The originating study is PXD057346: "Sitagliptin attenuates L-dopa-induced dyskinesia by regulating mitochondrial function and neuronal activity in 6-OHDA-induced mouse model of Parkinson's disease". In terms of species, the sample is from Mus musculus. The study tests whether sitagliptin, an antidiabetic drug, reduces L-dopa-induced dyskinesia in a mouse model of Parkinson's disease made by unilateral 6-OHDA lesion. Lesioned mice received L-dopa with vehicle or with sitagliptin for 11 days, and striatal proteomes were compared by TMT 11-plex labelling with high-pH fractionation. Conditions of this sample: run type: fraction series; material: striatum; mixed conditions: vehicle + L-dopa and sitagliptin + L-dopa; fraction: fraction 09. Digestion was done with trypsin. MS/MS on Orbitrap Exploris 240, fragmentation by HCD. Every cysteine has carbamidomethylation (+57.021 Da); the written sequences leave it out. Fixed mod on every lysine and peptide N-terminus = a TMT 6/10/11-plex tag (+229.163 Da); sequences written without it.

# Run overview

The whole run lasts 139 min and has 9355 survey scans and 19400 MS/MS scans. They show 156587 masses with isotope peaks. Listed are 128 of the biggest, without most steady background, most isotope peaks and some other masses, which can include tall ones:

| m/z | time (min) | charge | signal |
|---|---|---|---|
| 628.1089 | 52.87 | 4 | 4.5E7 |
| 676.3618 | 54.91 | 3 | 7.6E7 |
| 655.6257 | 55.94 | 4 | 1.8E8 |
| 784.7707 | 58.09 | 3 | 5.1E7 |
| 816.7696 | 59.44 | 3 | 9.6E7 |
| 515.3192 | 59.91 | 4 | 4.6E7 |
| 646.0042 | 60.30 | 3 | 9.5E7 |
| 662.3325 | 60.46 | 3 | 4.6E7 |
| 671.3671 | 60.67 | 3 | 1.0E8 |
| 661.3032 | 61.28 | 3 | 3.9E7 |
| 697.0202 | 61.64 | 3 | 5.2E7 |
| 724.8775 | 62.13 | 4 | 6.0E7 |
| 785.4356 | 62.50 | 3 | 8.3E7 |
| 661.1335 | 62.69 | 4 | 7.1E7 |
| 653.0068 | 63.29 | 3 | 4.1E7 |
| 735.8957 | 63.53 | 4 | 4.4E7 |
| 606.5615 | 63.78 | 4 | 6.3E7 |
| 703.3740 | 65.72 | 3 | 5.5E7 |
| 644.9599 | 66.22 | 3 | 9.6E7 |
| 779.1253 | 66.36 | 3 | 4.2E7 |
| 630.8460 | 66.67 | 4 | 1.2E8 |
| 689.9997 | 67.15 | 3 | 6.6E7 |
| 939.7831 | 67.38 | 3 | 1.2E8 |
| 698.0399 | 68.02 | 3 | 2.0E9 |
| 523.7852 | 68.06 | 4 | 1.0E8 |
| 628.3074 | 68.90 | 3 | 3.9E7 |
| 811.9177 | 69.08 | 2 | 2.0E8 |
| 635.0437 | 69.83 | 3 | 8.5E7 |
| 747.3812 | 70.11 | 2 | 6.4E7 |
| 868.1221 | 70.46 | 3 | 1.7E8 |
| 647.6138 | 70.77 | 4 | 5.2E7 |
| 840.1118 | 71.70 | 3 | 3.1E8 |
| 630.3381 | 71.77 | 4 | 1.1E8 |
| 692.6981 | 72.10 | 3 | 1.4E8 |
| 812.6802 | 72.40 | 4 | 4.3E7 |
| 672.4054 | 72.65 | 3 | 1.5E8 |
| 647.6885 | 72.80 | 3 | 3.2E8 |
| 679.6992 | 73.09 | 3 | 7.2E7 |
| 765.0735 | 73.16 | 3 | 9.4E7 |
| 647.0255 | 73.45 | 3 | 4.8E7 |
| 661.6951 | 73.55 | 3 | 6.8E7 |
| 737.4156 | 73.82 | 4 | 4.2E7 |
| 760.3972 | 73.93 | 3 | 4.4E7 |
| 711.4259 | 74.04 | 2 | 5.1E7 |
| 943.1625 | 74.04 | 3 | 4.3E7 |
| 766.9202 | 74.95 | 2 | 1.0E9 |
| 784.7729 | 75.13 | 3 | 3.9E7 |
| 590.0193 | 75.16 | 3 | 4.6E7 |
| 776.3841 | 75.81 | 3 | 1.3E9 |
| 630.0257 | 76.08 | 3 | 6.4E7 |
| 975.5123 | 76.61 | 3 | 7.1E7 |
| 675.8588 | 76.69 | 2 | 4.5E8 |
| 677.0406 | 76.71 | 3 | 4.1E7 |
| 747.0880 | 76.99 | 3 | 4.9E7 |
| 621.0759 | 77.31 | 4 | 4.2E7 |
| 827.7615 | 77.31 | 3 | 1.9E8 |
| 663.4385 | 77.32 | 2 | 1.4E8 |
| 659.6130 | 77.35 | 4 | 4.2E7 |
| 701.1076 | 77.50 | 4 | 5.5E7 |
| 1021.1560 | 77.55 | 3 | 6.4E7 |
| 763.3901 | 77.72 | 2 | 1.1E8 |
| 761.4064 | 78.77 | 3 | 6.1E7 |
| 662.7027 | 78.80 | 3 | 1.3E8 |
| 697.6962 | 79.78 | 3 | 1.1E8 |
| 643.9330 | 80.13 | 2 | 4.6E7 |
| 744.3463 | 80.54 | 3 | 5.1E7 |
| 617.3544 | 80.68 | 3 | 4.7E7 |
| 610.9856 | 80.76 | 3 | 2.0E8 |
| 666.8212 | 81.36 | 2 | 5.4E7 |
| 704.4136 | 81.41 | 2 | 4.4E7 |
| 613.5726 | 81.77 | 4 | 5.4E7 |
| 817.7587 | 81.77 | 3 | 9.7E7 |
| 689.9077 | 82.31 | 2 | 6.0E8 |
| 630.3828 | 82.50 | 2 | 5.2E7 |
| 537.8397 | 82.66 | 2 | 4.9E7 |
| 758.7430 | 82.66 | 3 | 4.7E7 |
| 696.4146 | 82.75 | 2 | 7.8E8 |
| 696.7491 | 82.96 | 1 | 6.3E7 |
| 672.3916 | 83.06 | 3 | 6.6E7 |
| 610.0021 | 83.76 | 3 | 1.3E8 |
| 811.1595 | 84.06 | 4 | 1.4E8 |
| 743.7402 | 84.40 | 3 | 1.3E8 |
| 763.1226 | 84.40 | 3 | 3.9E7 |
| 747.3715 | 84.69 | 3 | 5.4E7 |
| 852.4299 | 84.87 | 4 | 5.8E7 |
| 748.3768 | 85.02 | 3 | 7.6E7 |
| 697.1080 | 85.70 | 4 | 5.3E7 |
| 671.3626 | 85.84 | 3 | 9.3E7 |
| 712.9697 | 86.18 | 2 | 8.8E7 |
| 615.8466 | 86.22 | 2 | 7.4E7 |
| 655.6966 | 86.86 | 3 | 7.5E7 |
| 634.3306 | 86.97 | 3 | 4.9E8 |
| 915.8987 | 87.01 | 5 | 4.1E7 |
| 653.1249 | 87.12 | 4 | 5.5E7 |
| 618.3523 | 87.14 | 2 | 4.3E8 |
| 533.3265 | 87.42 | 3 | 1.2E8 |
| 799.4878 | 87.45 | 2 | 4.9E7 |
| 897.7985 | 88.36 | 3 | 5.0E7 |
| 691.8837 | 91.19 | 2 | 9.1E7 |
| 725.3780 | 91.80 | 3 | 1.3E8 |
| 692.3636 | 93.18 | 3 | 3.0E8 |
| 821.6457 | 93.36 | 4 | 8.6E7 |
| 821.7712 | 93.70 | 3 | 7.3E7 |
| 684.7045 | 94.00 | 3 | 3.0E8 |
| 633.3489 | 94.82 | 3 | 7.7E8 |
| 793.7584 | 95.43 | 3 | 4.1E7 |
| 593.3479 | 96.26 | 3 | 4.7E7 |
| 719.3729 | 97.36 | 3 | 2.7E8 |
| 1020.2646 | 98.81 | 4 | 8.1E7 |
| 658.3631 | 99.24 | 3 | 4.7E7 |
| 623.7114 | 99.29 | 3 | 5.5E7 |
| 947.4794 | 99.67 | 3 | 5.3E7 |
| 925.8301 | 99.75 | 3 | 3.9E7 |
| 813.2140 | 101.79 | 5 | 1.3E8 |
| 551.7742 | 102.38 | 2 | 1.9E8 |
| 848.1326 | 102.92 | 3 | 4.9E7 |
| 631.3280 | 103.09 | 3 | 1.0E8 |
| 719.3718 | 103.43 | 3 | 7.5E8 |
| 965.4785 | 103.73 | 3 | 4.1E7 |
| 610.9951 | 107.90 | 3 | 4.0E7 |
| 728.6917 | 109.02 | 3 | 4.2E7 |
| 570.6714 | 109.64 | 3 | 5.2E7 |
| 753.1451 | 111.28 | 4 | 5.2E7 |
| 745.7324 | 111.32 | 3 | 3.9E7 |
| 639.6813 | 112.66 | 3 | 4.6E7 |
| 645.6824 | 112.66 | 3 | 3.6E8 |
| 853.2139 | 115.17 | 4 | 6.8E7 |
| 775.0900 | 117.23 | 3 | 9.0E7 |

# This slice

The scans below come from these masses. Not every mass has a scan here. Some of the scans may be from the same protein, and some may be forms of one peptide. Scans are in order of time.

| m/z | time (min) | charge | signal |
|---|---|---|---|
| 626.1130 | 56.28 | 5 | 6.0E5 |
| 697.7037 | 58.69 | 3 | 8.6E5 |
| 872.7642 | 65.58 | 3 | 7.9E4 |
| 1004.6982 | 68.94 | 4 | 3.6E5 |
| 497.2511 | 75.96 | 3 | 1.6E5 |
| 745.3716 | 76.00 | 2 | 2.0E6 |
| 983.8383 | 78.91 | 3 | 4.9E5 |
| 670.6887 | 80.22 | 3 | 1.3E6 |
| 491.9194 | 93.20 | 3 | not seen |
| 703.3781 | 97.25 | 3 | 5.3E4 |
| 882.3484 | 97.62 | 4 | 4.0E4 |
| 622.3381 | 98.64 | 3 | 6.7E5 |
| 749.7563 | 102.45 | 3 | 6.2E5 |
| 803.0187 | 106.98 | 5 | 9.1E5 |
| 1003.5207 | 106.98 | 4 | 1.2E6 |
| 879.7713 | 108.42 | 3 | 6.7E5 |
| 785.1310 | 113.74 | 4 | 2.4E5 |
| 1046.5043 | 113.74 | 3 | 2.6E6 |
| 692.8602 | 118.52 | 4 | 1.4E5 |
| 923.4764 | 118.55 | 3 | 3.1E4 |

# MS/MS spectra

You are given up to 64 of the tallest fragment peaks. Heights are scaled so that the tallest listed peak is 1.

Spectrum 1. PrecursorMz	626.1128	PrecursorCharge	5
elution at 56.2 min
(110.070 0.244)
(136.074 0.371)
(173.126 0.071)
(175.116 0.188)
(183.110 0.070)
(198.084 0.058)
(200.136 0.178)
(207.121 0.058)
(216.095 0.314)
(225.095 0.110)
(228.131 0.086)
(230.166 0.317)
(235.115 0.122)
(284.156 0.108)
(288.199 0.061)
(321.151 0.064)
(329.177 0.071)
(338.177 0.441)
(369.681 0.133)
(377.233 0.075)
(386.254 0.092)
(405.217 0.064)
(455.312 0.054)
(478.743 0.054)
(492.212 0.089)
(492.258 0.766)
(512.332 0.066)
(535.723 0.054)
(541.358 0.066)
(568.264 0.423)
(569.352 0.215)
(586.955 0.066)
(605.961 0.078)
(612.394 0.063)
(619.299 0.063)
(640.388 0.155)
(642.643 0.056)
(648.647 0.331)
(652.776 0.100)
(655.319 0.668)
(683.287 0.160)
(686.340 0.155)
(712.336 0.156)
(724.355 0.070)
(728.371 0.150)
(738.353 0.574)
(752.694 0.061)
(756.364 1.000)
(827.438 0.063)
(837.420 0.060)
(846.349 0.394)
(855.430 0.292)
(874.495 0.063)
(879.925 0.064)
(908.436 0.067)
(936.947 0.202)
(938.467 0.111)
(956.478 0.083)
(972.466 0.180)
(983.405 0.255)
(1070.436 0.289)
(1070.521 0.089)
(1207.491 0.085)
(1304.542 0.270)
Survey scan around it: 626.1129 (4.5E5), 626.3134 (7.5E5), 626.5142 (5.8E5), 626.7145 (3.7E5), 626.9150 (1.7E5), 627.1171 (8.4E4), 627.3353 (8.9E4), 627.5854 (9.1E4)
Top hit: FDYTVTNLAGGPKPHSHYDTEYR
P(correct): 99%
Protein: Lysophosphatidic acid phosphatase type 6 (Acp6, Q8BP40)
Fragment annotation: {"110.07": "Imm-H", "136.07": "Imm-Y", "175.12": "y1", "198.08": "int. TN-H2O", "200.14": "int. NL-CO", "207.12": "int. PH-CO", "216.10": "int. TN", "225.10": "int. HS", "228.13": "int. NL", "230.17": "tag ion", "235.12": "int. PH", "321.15": "y2-NH3", "329.18": "int. TNL", "338.18": "y2", "377.23": "b1", "455.31": "int. PK", "492.26": "b2", "512.33": "int. GPK", "535.72": "y8++", "568.26": "y4", "569.35": "int. GGPK", "586.96": "y12+++", "605.96": "y13+++", "648.65": "y15+++", "652.78": "y10++", "655.32": "b3", "683.29": "y5", "686.34": "y16+++", "724.36": "y17+++", "728.37": "a4", "738.35": "b4-H2O", "756.36": "b4", "827.44": "a5", "837.42": "b5-H2O", "846.35": "y6", "855.43": "b5", "879.93": "y12++", "908.44": "y13++", "936.95": "y14++", "938.47": "b6-H2O", "956.48": "b6", "972.47": "y15++", "983.41": "y7", "1070.44": "y8", "1070.52": "b7", "1207.49": "y9", "1304.54": "y10"}

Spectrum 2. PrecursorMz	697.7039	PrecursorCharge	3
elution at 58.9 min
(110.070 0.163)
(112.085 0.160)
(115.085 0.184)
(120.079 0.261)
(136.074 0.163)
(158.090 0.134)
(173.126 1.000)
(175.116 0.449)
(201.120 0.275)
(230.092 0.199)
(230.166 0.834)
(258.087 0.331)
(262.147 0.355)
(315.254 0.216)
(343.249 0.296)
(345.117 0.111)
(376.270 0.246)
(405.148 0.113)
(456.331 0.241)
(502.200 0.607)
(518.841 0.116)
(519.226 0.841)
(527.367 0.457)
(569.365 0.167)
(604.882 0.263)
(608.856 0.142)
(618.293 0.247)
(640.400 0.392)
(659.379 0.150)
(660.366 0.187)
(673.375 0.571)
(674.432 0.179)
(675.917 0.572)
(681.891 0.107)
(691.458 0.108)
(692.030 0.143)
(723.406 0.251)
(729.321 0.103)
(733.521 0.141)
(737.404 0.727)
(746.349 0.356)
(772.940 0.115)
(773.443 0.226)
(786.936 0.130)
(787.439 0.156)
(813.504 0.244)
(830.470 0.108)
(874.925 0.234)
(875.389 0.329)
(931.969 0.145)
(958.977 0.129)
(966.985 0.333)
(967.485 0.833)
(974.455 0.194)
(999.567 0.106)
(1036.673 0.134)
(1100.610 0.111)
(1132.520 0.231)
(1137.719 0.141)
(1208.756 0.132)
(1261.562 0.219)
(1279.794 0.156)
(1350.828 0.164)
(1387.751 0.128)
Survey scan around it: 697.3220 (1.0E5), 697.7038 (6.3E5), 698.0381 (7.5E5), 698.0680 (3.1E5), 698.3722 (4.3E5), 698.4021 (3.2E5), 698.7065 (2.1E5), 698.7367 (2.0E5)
Top hit: ILAFREGTVEQVPCSR
P(correct): 99%
Protein: Rab proteins geranylgeranyltransferase component A 1 (Chm, Q9QXG2)
Fragment annotation: {"112.09": "Imm-R-NH3", "120.08": "Imm-F", "158.09": "y1-NH3", "173.13": "int. TV-CO", "175.12": "y1", "201.12": "int. TV", "230.09": "int. PC-CO", "230.17": "tag ion", "258.09": "int. PC", "262.15": "y2", "315.25": "a1", "343.25": "b1", "345.12": "int. PCS", "405.15": "y3-NH3", "456.33": "b2", "502.20": "y4-NH3", "519.23": "y4", "527.37": "b3", "608.86": "b9++", "618.29": "y5", "673.38": "b10++", "674.43": "b4", "692.03": "precursor-NH3+++", "729.32": "y6-NH3", "737.40": "b11++", "746.35": "y6", "786.94": "b12++", "787.44": "b12++ isotope", "813.50": "b5-NH3", "874.93": "y15++", "875.39": "y7", "974.46": "y8", "999.57": "b7-NH3", "1100.61": "b8-NH3", "1132.52": "y10", "1261.56": "y11"}

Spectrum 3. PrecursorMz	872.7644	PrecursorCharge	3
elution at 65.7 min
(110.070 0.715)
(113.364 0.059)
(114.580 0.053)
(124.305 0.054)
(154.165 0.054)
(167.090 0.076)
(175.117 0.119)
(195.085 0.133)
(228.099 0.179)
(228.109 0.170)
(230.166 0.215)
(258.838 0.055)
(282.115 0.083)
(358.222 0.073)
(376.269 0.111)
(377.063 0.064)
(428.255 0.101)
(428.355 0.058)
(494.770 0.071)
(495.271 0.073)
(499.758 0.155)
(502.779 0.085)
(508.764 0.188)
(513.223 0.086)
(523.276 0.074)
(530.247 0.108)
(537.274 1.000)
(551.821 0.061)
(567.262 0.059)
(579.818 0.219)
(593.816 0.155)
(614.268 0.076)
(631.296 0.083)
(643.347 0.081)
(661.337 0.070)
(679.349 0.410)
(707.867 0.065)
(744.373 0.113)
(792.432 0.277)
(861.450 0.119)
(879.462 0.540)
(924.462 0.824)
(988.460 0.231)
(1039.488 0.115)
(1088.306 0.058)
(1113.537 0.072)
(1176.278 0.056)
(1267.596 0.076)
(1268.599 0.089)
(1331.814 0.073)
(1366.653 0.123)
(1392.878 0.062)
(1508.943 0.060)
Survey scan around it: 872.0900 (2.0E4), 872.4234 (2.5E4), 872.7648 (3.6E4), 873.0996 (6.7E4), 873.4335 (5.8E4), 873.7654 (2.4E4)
Top hit: QYGTISHGIVEVDPM[Oxidation]LTPEER
P(correct): 99%
Protein: Amyloid beta precursor like protein 2 (Cdebp, Q61482)
Fragment annotation: {"110.07": "Imm-H", "167.09": "int. HG-CO", "175.12": "y1", "195.09": "int. HG", "230.17": "tag ion", "282.12": "int. SHG", "358.22": "b1", "499.76": "b7-H2O++", "508.76": "b7++", "513.22": "y4-NH3", "530.25": "y4", "537.27": "b8++", "593.82": "b9++", "614.27": "y5-NH3", "631.30": "y5", "643.35": "b10++", "661.34": "b4-H2O", "679.35": "b4", "707.87": "b11++", "744.37": "y6", "792.43": "b5", "861.45": "b6-H2O", "879.46": "b6", "924.46": "y8-CH4SO", "988.46": "y8", "1039.49": "y19-H2O++", "1267.60": "y11-CH4SO", "1268.60": "y11-CH4SO isotope", "1366.65": "y12-CH4SO"}

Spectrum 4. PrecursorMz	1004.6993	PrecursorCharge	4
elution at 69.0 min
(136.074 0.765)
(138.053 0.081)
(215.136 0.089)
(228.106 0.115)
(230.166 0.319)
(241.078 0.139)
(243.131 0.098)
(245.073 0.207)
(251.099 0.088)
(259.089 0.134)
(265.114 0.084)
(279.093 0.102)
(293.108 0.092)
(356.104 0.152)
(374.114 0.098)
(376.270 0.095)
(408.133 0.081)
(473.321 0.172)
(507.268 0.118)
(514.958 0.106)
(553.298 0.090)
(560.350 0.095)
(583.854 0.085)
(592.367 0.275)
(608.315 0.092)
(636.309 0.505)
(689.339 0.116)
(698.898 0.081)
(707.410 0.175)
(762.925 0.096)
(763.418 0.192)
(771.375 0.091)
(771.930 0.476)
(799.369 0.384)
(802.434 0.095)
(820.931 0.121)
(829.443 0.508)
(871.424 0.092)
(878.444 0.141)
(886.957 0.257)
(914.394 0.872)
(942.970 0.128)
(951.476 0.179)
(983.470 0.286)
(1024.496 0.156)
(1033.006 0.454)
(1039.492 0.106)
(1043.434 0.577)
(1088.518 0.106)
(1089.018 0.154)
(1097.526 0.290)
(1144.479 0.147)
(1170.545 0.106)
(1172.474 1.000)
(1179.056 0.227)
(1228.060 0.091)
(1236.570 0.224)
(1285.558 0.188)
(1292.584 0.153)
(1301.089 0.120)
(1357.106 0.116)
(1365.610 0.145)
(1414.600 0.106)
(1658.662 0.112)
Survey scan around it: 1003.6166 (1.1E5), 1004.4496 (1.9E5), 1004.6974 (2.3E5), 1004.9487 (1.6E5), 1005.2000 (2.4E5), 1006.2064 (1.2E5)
Top hit: YNEYDEELEEDYEYEDDETEGEIRVRPK as its M+1 isotope
P(correct): 99%
Protein: Transcription elongation factor SPT6 (Supt6h, Q62383)
Fragment annotation: {"136.07": "Imm-Y", "215.14": "int. EL-CO", "230.17": "tag ion", "241.08": "int. EE-H2O", "243.13": "int. EL", "245.07": "int. DE", "251.10": "int. YD-CO", "259.09": "int. EE", "265.11": "int. EY-CO", "279.09": "int. YD", "293.11": "int. EY", "356.10": "int. DEE-H2O", "374.11": "int. DEE", "376.27": "y1", "408.13": "int. EYD", "473.32": "y2", "507.27": "b2", "514.96": "y11+++", "553.30": "y12+++", "583.85": "y8-NH3++", "592.37": "y8++", "608.32": "a3", "636.31": "b3", "698.90": "y10-NH3++", "707.41": "y10++", "762.93": "y11-H2O++", "763.42": "y11-NH3++", "771.38": "a4", "771.93": "y11++", "799.37": "b4", "820.93": "y12-NH3++", "829.44": "y12++", "878.44": "y13-NH3++", "886.96": "y13++", "914.39": "b5", "942.97": "y14-NH3++", "951.48": "y14++", "1024.50": "y15-NH3++", "1033.01": "y15++", "1043.43": "b6", "1088.52": "y16-H2O++", "1089.02": "y16-NH3++", "1097.53": "y16++", "1144.48": "a7", "1170.55": "y17-NH3++", "1172.47": "b7", "1179.06": "y17++", "1228.06": "y18-NH3++", "1236.57": "y18++", "1285.56": "b8", "1292.58": "y19-NH3++", "1301.09": "y19++", "1357.11": "y20-NH3++", "1365.61": "y20++", "1414.60": "b9", "1658.66": "b11"}

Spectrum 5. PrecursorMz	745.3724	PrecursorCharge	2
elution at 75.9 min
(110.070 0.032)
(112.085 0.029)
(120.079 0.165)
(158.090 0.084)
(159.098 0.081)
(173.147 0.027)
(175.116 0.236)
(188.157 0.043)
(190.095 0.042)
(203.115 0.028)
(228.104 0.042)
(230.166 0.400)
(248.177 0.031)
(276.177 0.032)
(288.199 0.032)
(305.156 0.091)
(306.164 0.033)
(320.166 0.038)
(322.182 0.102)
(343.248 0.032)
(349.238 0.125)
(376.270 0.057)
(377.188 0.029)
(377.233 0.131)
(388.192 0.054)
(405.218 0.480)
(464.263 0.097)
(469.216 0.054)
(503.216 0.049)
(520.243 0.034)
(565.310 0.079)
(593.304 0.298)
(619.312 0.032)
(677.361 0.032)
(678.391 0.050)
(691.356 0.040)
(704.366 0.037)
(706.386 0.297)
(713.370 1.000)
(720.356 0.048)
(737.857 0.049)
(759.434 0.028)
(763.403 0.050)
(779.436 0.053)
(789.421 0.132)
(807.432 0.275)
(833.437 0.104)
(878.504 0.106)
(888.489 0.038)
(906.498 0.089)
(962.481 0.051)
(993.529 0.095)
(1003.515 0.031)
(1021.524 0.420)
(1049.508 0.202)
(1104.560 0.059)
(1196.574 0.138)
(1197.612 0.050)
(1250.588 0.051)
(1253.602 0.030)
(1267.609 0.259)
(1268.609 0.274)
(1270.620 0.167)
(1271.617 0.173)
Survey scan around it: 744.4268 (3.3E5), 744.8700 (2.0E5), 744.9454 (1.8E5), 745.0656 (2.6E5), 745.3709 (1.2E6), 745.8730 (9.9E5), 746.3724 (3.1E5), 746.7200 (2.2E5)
Top hit: FSELTVDM[Oxidation]FR
P(correct): 99%
Protein: Protein SCAI (Scai, Q8C8N2)
Fragment annotation: {"112.09": "Imm-R-NH3", "120.08": "Imm-F", "158.09": "y1-NH3", "175.12": "y1", "230.17": "tag ion", "305.16": "y2-NH3", "322.18": "y2", "349.24": "a1", "377.23": "b1", "405.22": "y3-CH4SO", "464.26": "b2", "469.22": "y3", "520.24": "y4-CH4SO", "565.31": "a3", "593.30": "b3", "619.31": "y5-CH4SO", "678.39": "a4", "706.39": "b4", "713.37": "precursor-CH4SO++", "720.36": "y6-CH4SO", "779.44": "a5", "789.42": "b5-H2O", "807.43": "b5", "833.44": "y7-CH4SO", "878.50": "a6", "888.49": "b6-H2O", "906.50": "b6", "962.48": "y8-CH4SO", "993.53": "a7", "1003.52": "b7-H2O", "1021.52": "b7", "1049.51": "y9-CH4SO", "1104.56": "b8-CH4SO"}

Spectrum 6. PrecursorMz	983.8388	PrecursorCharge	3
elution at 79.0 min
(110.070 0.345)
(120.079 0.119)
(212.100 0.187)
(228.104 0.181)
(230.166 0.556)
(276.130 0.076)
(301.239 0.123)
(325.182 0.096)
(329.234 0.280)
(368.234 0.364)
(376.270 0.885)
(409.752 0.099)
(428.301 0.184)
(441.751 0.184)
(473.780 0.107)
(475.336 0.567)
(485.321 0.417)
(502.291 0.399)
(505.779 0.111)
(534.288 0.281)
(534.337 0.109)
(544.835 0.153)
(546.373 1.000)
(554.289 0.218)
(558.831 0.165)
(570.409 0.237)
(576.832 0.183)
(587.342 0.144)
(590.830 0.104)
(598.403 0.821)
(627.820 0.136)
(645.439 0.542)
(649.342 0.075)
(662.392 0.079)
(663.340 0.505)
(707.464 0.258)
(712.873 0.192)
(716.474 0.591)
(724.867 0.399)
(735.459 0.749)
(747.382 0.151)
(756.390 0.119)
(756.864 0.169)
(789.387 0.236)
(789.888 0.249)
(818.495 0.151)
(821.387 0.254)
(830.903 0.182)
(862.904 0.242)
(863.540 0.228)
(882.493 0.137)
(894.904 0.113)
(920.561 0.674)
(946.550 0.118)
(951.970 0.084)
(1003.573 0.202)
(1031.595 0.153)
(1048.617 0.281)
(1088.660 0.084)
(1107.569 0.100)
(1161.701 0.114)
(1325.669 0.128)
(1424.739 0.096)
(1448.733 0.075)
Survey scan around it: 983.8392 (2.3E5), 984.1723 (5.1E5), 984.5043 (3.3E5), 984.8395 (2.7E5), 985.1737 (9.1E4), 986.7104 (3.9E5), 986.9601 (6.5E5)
Top hit: VVGIHM[Oxidation]QGIGCDEM[Oxidation]LQGFAVAVK
P(correct): 99%
Protein: Glutathione reductase, mitochondrial (Gsr, P47791)
Fragment annotation: {"110.07": "Imm-H", "120.08": "Imm-F", "230.17": "tag ion", "276.13": "int. GFA", "301.24": "a1", "329.23": "b1", "368.23": "b5++", "376.27": "y1", "428.30": "b2", "441.75": "b6++", "475.34": "y2", "485.32": "b3", "505.78": "b7++", "534.29": "b8++", "546.37": "y3", "570.41": "a4", "590.83": "b9++", "598.40": "b4", "645.44": "y4", "707.46": "a5", "716.47": "y5", "735.46": "b5", "756.86": "b12++", "818.50": "b6-CH4SO", "821.39": "b13++", "863.54": "y6", "882.49": "b6", "894.90": "b14++", "920.56": "y7", "946.55": "b7-CH4SO", "1003.57": "b8-CH4SO", "1031.60": "y8-NH3", "1048.62": "y8", "1161.70": "y9", "1448.73": "b12-CH4SO"}

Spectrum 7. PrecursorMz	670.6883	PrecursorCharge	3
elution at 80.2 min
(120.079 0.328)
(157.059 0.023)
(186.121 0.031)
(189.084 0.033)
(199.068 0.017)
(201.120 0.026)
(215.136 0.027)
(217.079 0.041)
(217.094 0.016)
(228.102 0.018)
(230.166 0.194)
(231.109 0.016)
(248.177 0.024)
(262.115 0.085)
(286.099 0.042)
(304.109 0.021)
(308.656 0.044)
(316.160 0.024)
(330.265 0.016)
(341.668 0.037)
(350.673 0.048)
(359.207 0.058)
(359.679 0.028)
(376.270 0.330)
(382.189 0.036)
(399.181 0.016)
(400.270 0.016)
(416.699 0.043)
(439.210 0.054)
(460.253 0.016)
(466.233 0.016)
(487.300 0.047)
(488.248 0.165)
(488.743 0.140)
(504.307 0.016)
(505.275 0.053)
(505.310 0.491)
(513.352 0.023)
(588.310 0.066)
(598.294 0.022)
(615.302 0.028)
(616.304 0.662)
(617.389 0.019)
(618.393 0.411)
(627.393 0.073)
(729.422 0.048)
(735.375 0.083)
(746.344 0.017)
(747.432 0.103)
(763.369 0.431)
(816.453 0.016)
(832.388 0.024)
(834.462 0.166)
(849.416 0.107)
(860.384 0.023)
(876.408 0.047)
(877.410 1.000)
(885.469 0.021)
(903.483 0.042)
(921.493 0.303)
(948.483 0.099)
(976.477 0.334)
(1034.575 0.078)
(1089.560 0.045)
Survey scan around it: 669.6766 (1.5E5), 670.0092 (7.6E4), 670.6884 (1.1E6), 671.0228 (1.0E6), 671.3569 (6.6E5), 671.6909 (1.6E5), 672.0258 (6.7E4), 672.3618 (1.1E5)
Top hit: EEQFNVLSSELEK
P(correct): 99%
Protein: CAP-Gly domain-containing linker protein 1 (Clip1, Q922J3)
Fragment annotation: {"120.08": "Imm-F", "189.08": "int. SE-CO", "199.07": "int. SE-H2O", "201.12": "int. LS", "217.08": "int. SE", "230.17": "tag ion", "262.12": "int. FN", "286.10": "int. SSE-H2O", "304.11": "int. SSE", "359.21": "b1", "376.27": "y1", "460.25": "a2", "487.30": "y2-H2O", "488.25": "b2", "505.31": "y2", "588.31": "a3", "598.29": "b3-H2O", "616.30": "b3", "618.39": "y3", "729.42": "y4-H2O", "735.38": "a4", "746.34": "b4-NH3", "747.43": "y4", "763.37": "b4", "816.45": "y5-H2O", "834.46": "y5", "849.42": "a5", "860.38": "b5-NH3", "877.41": "b5", "903.48": "y6-H2O", "921.49": "y6", "948.48": "a6", "976.48": "b6", "1034.58": "y7", "1089.56": "b7"}

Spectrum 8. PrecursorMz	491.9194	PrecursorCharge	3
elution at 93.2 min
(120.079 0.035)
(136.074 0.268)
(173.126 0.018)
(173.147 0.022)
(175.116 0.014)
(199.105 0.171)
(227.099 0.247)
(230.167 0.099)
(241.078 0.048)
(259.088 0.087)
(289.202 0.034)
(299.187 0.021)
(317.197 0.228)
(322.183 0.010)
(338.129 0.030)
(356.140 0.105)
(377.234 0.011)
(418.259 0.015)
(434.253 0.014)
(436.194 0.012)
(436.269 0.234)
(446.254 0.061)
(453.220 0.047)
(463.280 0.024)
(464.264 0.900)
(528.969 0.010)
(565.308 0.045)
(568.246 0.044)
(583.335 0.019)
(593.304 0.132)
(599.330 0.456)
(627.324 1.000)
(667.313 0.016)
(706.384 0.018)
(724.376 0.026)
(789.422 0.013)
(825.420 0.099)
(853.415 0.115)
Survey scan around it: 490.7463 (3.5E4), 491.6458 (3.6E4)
Relative to scan 5, this peptide measures about 15.99 Da lighter. Shared peaks include that scan's b1, b2, b3, b4, y1 and y2. Shifted by that mass: scan 5's y3 to 453.22.
Top hit: FSELTVDMFR
P(correct): 99%
Protein: Protein SCAI (Scai, Q8C8N2)
Fragment annotation: {"120.08": "Imm-F", "175.12": "y1", "230.17": "tag ion", "322.18": "y2", "377.23": "b1", "436.19": "y3-NH3", "436.27": "a2", "446.25": "b2-H2O", "453.22": "y3", "464.26": "b2", "565.31": "a3", "568.25": "y4", "593.30": "b3", "667.31": "y5", "706.38": "b4", "789.42": "b5-H2O"}

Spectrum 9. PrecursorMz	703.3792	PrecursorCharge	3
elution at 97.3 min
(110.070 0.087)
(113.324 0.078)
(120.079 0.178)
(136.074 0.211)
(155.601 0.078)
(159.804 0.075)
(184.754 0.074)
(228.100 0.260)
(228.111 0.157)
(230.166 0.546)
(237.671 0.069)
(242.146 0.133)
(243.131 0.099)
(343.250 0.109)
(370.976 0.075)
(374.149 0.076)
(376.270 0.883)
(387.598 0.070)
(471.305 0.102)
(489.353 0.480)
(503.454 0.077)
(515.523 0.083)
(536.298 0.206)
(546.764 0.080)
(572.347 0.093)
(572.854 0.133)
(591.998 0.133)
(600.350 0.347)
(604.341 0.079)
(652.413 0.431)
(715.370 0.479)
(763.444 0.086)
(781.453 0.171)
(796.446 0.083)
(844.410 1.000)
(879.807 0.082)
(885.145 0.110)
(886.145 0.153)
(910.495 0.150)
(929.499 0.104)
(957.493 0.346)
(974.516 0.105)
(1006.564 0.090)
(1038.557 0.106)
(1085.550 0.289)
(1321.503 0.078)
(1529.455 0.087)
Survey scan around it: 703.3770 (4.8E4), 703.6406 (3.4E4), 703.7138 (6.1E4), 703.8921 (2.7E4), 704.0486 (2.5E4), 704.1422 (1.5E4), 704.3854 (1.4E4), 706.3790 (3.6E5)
Top hit: QLEN[Deamidated]ELQLEEYLK
P(correct): 98%
Protein: Dystrobrevin alpha (Dtna, Q9D2N4)
Fragment annotation: {"136.07": "Imm-Y", "230.17": "tag ion", "242.15": "int. LQ", "243.13": "int. LE", "376.27": "y1", "471.31": "b2", "489.35": "y2", "572.35": "a3", "600.35": "b3", "652.41": "y3", "715.37": "b4", "763.44": "y4-H2O", "781.45": "y4", "844.41": "b5", "910.50": "y5", "929.50": "a6", "957.49": "b6", "1085.55": "b7"}

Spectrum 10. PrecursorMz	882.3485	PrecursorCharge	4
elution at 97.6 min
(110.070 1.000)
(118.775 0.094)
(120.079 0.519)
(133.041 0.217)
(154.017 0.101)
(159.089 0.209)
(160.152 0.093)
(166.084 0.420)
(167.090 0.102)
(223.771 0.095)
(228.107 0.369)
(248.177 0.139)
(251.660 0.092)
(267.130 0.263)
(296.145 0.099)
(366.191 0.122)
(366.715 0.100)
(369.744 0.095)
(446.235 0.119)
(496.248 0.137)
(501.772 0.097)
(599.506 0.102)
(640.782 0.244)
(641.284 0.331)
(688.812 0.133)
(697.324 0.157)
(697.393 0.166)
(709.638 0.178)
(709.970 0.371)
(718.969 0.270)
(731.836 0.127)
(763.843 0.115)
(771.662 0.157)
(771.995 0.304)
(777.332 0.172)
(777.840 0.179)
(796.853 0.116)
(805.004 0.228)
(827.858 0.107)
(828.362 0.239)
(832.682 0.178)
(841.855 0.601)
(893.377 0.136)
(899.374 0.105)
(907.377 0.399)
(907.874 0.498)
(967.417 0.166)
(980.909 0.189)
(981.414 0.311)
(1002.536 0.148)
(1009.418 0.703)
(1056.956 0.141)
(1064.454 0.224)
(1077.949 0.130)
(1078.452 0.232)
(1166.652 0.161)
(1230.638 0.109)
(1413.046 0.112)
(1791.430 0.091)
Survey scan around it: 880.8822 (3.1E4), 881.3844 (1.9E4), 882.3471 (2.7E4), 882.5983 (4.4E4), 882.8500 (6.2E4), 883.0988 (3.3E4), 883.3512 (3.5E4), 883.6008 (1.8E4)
Top hit: SEERPYCEICEMFGHWATNCNDDETF
P(correct): 90%
Protein: CAP-Gly domain-containing linker protein 1 (Clip1, Q922J3)
Fragment annotation: {"110.07": "Imm-H", "120.08": "Imm-F", "133.04": "Imm-C(cam)", "159.09": "Imm-W", "166.08": "y1", "267.13": "y2", "366.19": "b4++", "446.24": "b2", "496.25": "b6++", "640.78": "b8++", "641.28": "b8++ isotope", "688.81": "b9-NH3++", "697.32": "b9++", "718.97": "b15+++", "777.33": "b10++", "777.84": "b10++ isotope", "841.86": "b11++", "907.38": "b12++", "907.87": "b12++ isotope", "980.91": "b13++", "981.41": "b13++ isotope", "1009.42": "b14++", "1077.95": "b15++", "1078.45": "b15++ isotope"}

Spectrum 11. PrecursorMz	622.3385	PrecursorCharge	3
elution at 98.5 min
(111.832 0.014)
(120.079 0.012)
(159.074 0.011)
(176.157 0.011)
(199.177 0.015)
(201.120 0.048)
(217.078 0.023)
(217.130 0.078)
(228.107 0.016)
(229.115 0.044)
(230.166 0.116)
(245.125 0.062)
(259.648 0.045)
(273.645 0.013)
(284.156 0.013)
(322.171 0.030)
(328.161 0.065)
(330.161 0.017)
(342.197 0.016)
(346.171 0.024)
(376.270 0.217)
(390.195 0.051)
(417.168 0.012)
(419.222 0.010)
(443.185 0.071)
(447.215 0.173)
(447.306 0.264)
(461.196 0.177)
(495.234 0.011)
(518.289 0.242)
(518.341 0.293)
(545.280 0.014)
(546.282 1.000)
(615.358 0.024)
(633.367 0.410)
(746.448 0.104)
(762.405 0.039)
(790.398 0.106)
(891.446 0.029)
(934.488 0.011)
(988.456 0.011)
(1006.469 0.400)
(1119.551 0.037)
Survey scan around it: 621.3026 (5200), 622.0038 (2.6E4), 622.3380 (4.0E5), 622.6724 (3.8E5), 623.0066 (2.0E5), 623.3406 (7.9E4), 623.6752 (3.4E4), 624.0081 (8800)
Top hit: CGVPFTDLLDAAK
P(correct): 99%
Protein: AMP deaminase 2 (Ampd2, Q9DBT5)
Fragment annotation: {"120.08": "Imm-F", "201.12": "int. DL-CO", "217.08": "int. TD", "217.13": "int. PF-CO", "229.12": "int. DL", "230.17": "tag ion", "245.13": "int. PF", "328.16": "int. PFT-H2O", "330.16": "int. TDL", "342.20": "int. DLL", "346.17": "int. PFT", "376.27": "y1", "390.20": "b1", "419.22": "a2", "447.22": "b2", "447.31": "y2", "461.20": "int. PFTD", "518.29": "a3", "518.34": "y3", "546.28": "b3", "615.36": "y4-H2O", "633.37": "y4", "746.45": "y5", "762.41": "a5", "790.40": "b5", "891.45": "b6", "988.46": "b7-H2O", "1006.47": "b7", "1119.55": "b8"}

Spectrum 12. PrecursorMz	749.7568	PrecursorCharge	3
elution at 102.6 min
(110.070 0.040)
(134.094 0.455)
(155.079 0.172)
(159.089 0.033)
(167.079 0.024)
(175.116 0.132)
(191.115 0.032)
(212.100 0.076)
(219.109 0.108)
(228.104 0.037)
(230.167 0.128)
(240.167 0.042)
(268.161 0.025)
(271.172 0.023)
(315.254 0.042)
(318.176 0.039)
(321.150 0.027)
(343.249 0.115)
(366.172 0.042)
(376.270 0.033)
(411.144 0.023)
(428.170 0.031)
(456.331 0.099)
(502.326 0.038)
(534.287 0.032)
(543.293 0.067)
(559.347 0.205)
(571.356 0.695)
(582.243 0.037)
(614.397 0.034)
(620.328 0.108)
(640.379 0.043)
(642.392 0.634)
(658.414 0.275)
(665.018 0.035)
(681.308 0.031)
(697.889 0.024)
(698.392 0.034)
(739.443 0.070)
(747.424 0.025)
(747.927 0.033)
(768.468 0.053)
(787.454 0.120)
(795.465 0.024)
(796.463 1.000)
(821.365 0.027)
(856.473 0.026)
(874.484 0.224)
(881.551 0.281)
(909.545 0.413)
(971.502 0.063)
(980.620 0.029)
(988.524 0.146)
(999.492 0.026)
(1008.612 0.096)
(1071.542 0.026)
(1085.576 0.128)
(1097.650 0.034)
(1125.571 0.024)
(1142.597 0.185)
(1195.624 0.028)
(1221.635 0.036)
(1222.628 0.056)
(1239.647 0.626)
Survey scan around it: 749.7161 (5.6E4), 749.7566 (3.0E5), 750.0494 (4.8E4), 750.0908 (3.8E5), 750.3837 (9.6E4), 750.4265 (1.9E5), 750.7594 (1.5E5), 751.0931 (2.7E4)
Top hit: LLDAPGIVPGPNSEVGTILR
P(correct): 99%
Protein: Guanine nucleotide-binding protein-like 3-like protein (Gnl3l, Q6PGG6)
Fragment annotation: {"155.08": "int. PG", "175.12": "y1", "212.10": "int. PN", "230.17": "tag ion", "268.16": "int. PGI", "271.17": "y2-NH3", "315.25": "a1", "343.25": "b1", "366.17": "int. PGPN", "428.17": "int. PNSE", "456.33": "b2", "502.33": "y4", "534.29": "y10-H2O++", "543.29": "y10++", "559.35": "y5", "571.36": "b3", "582.24": "int. PGPNSE", "614.40": "a4", "620.33": "y12++", "642.39": "b4", "658.41": "y6", "739.44": "b5", "768.47": "a6", "787.45": "y7", "796.46": "b6", "856.47": "y8-H2O", "874.48": "y8", "881.55": "a7", "909.55": "b7", "971.50": "y9-NH3", "980.62": "a8", "988.52": "y9", "1008.61": "b8", "1085.58": "y10", "1125.57": "y11-NH3", "1142.60": "y11", "1221.64": "y12-H2O", "1222.63": "y12-NH3", "1239.65": "y12"}

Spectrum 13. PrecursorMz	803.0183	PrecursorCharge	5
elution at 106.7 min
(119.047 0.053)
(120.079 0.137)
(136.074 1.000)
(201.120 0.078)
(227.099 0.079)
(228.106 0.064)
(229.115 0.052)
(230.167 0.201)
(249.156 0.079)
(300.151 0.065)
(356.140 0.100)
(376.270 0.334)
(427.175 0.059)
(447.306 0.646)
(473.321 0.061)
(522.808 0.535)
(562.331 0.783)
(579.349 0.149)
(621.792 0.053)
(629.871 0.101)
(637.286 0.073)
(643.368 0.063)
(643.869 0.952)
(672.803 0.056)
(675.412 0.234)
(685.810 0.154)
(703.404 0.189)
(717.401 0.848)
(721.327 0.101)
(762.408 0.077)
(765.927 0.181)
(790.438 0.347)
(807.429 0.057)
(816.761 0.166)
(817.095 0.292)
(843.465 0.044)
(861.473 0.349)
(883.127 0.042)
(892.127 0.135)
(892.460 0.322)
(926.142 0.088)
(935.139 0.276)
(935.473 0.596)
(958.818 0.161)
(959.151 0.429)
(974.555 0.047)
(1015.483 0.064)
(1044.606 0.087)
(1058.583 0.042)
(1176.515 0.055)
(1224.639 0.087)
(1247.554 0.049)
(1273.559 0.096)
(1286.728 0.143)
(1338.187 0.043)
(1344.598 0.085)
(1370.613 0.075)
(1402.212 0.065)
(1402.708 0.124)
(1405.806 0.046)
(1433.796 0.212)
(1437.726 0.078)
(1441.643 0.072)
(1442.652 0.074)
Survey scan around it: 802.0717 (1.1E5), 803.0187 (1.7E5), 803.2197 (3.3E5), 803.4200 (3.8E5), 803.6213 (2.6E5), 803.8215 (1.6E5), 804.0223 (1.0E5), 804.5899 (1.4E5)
Top hit: VKWGDIEFPPPFGREAYPEEAYIADLDAK
P(correct): 99%
Protein: ATP-citrate synthase (Acly, Q91V92)
Fragment annotation: {"120.08": "Imm-F", "136.07": "Imm-Y", "201.12": "int. DI-CO", "227.10": "int. PE", "229.12": "int. DI", "230.17": "tag ion", "300.15": "int. IAD", "356.14": "int. PEE", "376.27": "y1", "427.18": "int. PEEA", "447.31": "y2", "522.81": "b5++", "562.33": "y3", "579.35": "b6++", "643.87": "b7++", "675.41": "y4", "717.40": "b8++", "762.41": "b16+++", "765.93": "b9++", "790.44": "y5", "816.76": "b17+++", "817.10": "b17+++ isotope", "843.47": "y6-H2O", "861.47": "y6", "892.13": "b19+++", "892.46": "b19+++ isotope", "935.14": "b20+++", "935.47": "b20+++ isotope", "958.82": "b21+++", "959.15": "b21+++ isotope", "974.56": "y7", "1044.61": "b5", "1224.64": "b17++", "1286.73": "b7", "1402.21": "b20++", "1402.71": "b20++ isotope", "1405.81": "a8", "1433.80": "b8", "1437.73": "b21++"}

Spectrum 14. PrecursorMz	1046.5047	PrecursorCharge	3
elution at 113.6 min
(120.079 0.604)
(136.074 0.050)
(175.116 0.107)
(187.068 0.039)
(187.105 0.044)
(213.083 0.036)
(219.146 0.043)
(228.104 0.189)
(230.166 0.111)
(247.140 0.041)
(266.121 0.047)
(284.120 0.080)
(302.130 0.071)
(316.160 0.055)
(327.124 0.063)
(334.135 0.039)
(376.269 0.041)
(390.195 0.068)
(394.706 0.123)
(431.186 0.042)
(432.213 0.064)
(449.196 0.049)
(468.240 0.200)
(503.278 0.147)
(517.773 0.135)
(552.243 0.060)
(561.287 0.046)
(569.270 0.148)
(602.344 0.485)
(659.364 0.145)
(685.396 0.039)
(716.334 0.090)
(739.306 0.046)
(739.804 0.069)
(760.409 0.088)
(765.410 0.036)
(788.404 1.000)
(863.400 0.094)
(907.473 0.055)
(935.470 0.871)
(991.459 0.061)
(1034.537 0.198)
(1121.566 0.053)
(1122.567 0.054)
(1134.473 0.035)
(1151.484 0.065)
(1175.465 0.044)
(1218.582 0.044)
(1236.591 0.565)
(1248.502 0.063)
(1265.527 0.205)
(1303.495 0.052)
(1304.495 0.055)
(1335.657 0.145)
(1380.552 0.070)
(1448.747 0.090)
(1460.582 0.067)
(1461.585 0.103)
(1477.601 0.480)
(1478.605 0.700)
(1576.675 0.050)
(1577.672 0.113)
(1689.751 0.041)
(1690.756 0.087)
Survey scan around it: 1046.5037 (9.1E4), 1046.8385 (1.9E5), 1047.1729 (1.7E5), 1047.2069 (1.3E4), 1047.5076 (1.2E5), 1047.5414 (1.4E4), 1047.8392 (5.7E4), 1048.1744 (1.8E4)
Top hit: CLVGEFVSDVLLVPDNCQFFHQER
P(correct): 99%
Protein: Amyloid beta precursor like protein 2 (Cdebp, Q61482)
Fragment annotation: {"120.08": "Imm-F", "175.12": "y1", "187.07": "int. GE", "187.11": "int. VS", "213.08": "int. PD", "219.15": "int. FV-CO", "230.17": "tag ion", "247.14": "int. FV", "266.12": "int. HQ", "284.12": "int. VSD-H2O", "302.13": "int. VSD", "327.12": "int. PDN", "334.14": "int. GEF", "390.20": "b1", "432.21": "y3", "449.20": "int. FVSD", "503.28": "b2", "552.24": "y4-NH3", "569.27": "y4", "602.34": "b3", "659.36": "b4", "716.33": "y5", "739.31": "y11++", "739.80": "y11++ isotope", "760.41": "a5", "788.40": "b5", "863.40": "y6", "907.47": "a6", "935.47": "b6", "991.46": "y7", "1034.54": "b7", "1121.57": "b8", "1122.57": "b8 isotope", "1151.48": "y8", "1218.58": "b9-H2O", "1236.59": "b9", "1248.50": "y9-NH3", "1265.53": "y9", "1335.66": "b10", "1380.55": "y10", "1448.75": "b11", "1460.58": "y11-NH3", "1461.59": "y11-NH3 isotope", "1477.60": "y11", "1478.61": "y11 isotope", "1576.68": "y12", "1689.75": "y13"}

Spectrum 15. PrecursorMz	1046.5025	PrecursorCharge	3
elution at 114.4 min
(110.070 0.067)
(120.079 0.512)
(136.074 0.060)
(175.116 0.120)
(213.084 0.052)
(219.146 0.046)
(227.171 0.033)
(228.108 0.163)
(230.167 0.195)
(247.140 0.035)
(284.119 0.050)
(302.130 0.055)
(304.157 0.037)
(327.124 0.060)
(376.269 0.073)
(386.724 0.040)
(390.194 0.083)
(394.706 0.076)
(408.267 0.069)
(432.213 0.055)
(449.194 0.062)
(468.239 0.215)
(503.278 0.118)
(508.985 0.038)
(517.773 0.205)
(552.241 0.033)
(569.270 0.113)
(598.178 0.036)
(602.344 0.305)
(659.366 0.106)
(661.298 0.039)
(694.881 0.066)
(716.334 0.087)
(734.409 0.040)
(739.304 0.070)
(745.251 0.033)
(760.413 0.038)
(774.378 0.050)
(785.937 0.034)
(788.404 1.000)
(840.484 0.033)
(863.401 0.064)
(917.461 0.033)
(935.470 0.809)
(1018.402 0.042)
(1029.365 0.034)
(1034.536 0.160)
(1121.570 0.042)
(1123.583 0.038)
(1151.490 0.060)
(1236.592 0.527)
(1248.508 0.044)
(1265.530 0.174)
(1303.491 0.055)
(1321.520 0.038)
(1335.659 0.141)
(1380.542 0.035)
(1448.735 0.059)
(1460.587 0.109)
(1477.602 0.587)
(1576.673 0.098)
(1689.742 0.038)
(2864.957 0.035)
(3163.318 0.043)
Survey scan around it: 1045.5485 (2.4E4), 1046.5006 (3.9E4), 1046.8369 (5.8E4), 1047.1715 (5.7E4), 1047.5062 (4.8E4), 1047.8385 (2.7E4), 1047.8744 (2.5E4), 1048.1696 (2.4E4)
Same precursor as scan 14. The peaks in common include that scan's y6, y8, y9, y10, y11, y11++, y12 and y13.
Top hit: CLVGEFVSDVLLVPDNCQFFHQER
P(correct): 99%
Protein: Amyloid beta precursor like protein 2 (Cdebp, Q61482)
Fragment annotation: {"110.07": "Imm-H", "120.08": "Imm-F", "175.12": "y1", "213.08": "int. PD", "219.15": "int. FV-CO", "227.17": "int. LL", "230.17": "tag ion", "247.14": "int. FV", "284.12": "int. VSD-H2O", "302.13": "int. VSD", "304.16": "y2", "327.12": "int. PDN", "390.19": "b1", "432.21": "y3", "449.19": "int. FVSD", "503.28": "b2", "552.24": "y4-NH3", "569.27": "y4", "602.34": "b3", "659.37": "b4", "716.33": "y5", "739.30": "y11++", "760.41": "a5", "788.40": "b5", "863.40": "y6", "917.46": "b6-H2O", "935.47": "b6", "1034.54": "b7", "1121.57": "b8", "1151.49": "y8", "1236.59": "b9", "1248.51": "y9-NH3", "1265.53": "y9", "1335.66": "b10", "1380.54": "y10", "1448.74": "b11", "1460.59": "y11-NH3", "1477.60": "y11", "1576.67": "y12", "1689.74": "y13"}

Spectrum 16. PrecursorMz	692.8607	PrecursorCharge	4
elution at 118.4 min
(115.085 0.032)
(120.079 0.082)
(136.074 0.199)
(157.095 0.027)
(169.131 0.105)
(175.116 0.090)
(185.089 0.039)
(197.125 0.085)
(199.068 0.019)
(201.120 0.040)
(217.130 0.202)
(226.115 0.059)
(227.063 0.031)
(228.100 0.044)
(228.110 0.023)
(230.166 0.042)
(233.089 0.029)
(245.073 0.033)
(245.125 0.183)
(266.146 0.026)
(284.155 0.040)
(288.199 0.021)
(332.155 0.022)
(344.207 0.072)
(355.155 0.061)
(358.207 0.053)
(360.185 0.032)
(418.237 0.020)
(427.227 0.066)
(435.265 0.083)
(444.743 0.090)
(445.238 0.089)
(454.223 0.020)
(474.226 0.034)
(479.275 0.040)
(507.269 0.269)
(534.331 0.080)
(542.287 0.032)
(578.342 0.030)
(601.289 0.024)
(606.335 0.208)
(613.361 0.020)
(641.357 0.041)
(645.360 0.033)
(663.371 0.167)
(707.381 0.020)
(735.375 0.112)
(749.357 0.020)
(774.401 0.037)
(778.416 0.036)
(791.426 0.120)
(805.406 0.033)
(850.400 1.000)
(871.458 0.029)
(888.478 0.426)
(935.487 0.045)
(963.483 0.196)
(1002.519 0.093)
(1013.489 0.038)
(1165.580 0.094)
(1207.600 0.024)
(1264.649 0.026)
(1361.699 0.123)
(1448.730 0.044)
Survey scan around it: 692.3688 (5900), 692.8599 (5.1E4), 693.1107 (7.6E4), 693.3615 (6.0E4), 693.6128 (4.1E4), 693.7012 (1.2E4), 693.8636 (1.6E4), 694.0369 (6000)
Top hit: NYVEDIPFLSPVYNPQEVFIR
P(correct): 99%
Protein: Lysophosphatidic acid phosphatase type 6 (Acp6, Q8BP40)
Fragment annotation: {"120.08": "Imm-F", "136.07": "Imm-Y", "157.10": "int. SP-CO", "169.13": "int. PV-CO", "175.12": "y1", "185.09": "int. SP", "197.13": "int. PV", "201.12": "int. LS", "217.13": "int. PF-CO", "226.12": "int. PQ", "227.06": "int. ED-H2O", "230.17": "tag ion", "245.07": "int. ED", "245.13": "int. PF", "266.15": "int. SPV-H2O", "284.16": "int. SPV", "288.20": "y2", "344.21": "b1", "355.16": "int. PQE", "358.21": "int. IPF", "360.19": "int. PVY", "418.24": "y3-NH3", "435.27": "y3", "444.74": "y7++", "445.24": "int. PFLS", "454.22": "int. PQEV", "474.23": "int. PVYN", "479.28": "a2", "507.27": "b2", "534.33": "y4", "542.29": "int. PFLSP", "578.34": "a3", "601.29": "int. PQEVF", "606.34": "b3", "641.36": "int. PFLSPV", "645.36": "y5-H2O", "663.37": "y5", "707.38": "a4", "735.38": "b4", "774.40": "y6-NH3", "791.43": "y6", "850.40": "b5", "871.46": "y7-NH3", "888.48": "y7", "935.49": "a6", "963.48": "b6", "1002.52": "y8", "1165.58": "y9", "1207.60": "b8", "1264.65": "y10", "1361.70": "y11", "1448.73": "y12"}

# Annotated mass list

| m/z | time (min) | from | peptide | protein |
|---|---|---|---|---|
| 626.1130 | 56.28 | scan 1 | FDYTVTNLAGGPKPHSHYDTEYR | Acp6 |
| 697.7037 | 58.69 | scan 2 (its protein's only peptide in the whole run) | ILAFREGTVEQVPCSR | Chm (rests on one peptide) |
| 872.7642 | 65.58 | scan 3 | QYGTISHGIVEVDPM[Oxidation]LTPEER | Cdebp |
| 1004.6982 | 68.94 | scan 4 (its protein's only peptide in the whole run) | YNEYDEELEEDYEYEDDETEGEIRVRPK as its M+1 isotope | Supt6h (rests on one peptide) |
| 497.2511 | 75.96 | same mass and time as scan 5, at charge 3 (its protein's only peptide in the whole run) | FSELTVDM[Oxidation]FR | Scai (rests on one peptide) |
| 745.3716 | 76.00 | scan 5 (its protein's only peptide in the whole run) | FSELTVDM[Oxidation]FR | Scai (rests on one peptide) |
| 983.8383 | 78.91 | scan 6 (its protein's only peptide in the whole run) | VVGIHM[Oxidation]QGIGCDEM[Oxidation]LQGFAVAVK | Gsr (rests on one peptide) |
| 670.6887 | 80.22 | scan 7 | EEQFNVLSSELEK | Clip1 |
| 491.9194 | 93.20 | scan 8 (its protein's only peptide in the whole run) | FSELTVDMFR | Scai (rests on one peptide) |
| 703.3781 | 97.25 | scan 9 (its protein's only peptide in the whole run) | QLEN[Deamidated]ELQLEEYLK | Dtna (rests on one peptide) |
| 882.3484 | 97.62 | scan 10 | SEERPYCEICEMFGHWATNCNDDETF | Clip1 |
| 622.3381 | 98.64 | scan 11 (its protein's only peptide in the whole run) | CGVPFTDLLDAAK | Ampd2 (rests on one peptide) |
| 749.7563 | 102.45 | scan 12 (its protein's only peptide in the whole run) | LLDAPGIVPGPNSEVGTILR | Gnl3l (rests on one peptide) |
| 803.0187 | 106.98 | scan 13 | VKWGDIEFPPPFGREAYPEEAYIADLDAK | Acly |
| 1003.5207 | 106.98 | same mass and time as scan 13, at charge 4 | VKWGDIEFPPPFGREAYPEEAYIADLDAK | Acly |
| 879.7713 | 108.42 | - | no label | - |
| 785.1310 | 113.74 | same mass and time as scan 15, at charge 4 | CLVGEFVSDVLLVPDNCQFFHQER | Cdebp |
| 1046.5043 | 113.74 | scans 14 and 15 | CLVGEFVSDVLLVPDNCQFFHQER | Cdebp |
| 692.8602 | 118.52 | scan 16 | NYVEDIPFLSPVYNPQEVFIR | Acp6 |
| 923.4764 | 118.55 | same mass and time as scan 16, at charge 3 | NYVEDIPFLSPVYNPQEVFIR | Acp6 |

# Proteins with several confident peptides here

- Scans 1 and 16: 2 peptides of Lysophosphatidic acid phosphatase type 6 (Acp6, Q8BP40). These scans cover residues 82-104 and 135-155 of its 418 residues.
- Scans 3, 14 and 15: 2 peptides of Amyloid beta precursor like protein 2 (Cdebp, Q61482). These scans cover residues 133-156 and 720-740 of its 763 residues.
- Scans 7 and 10: 2 peptides of CAP-Gly domain-containing linker protein 1 (Clip1, Q922J3). These scans cover residues 838-850 and 1366-1391 of its 1391 residues.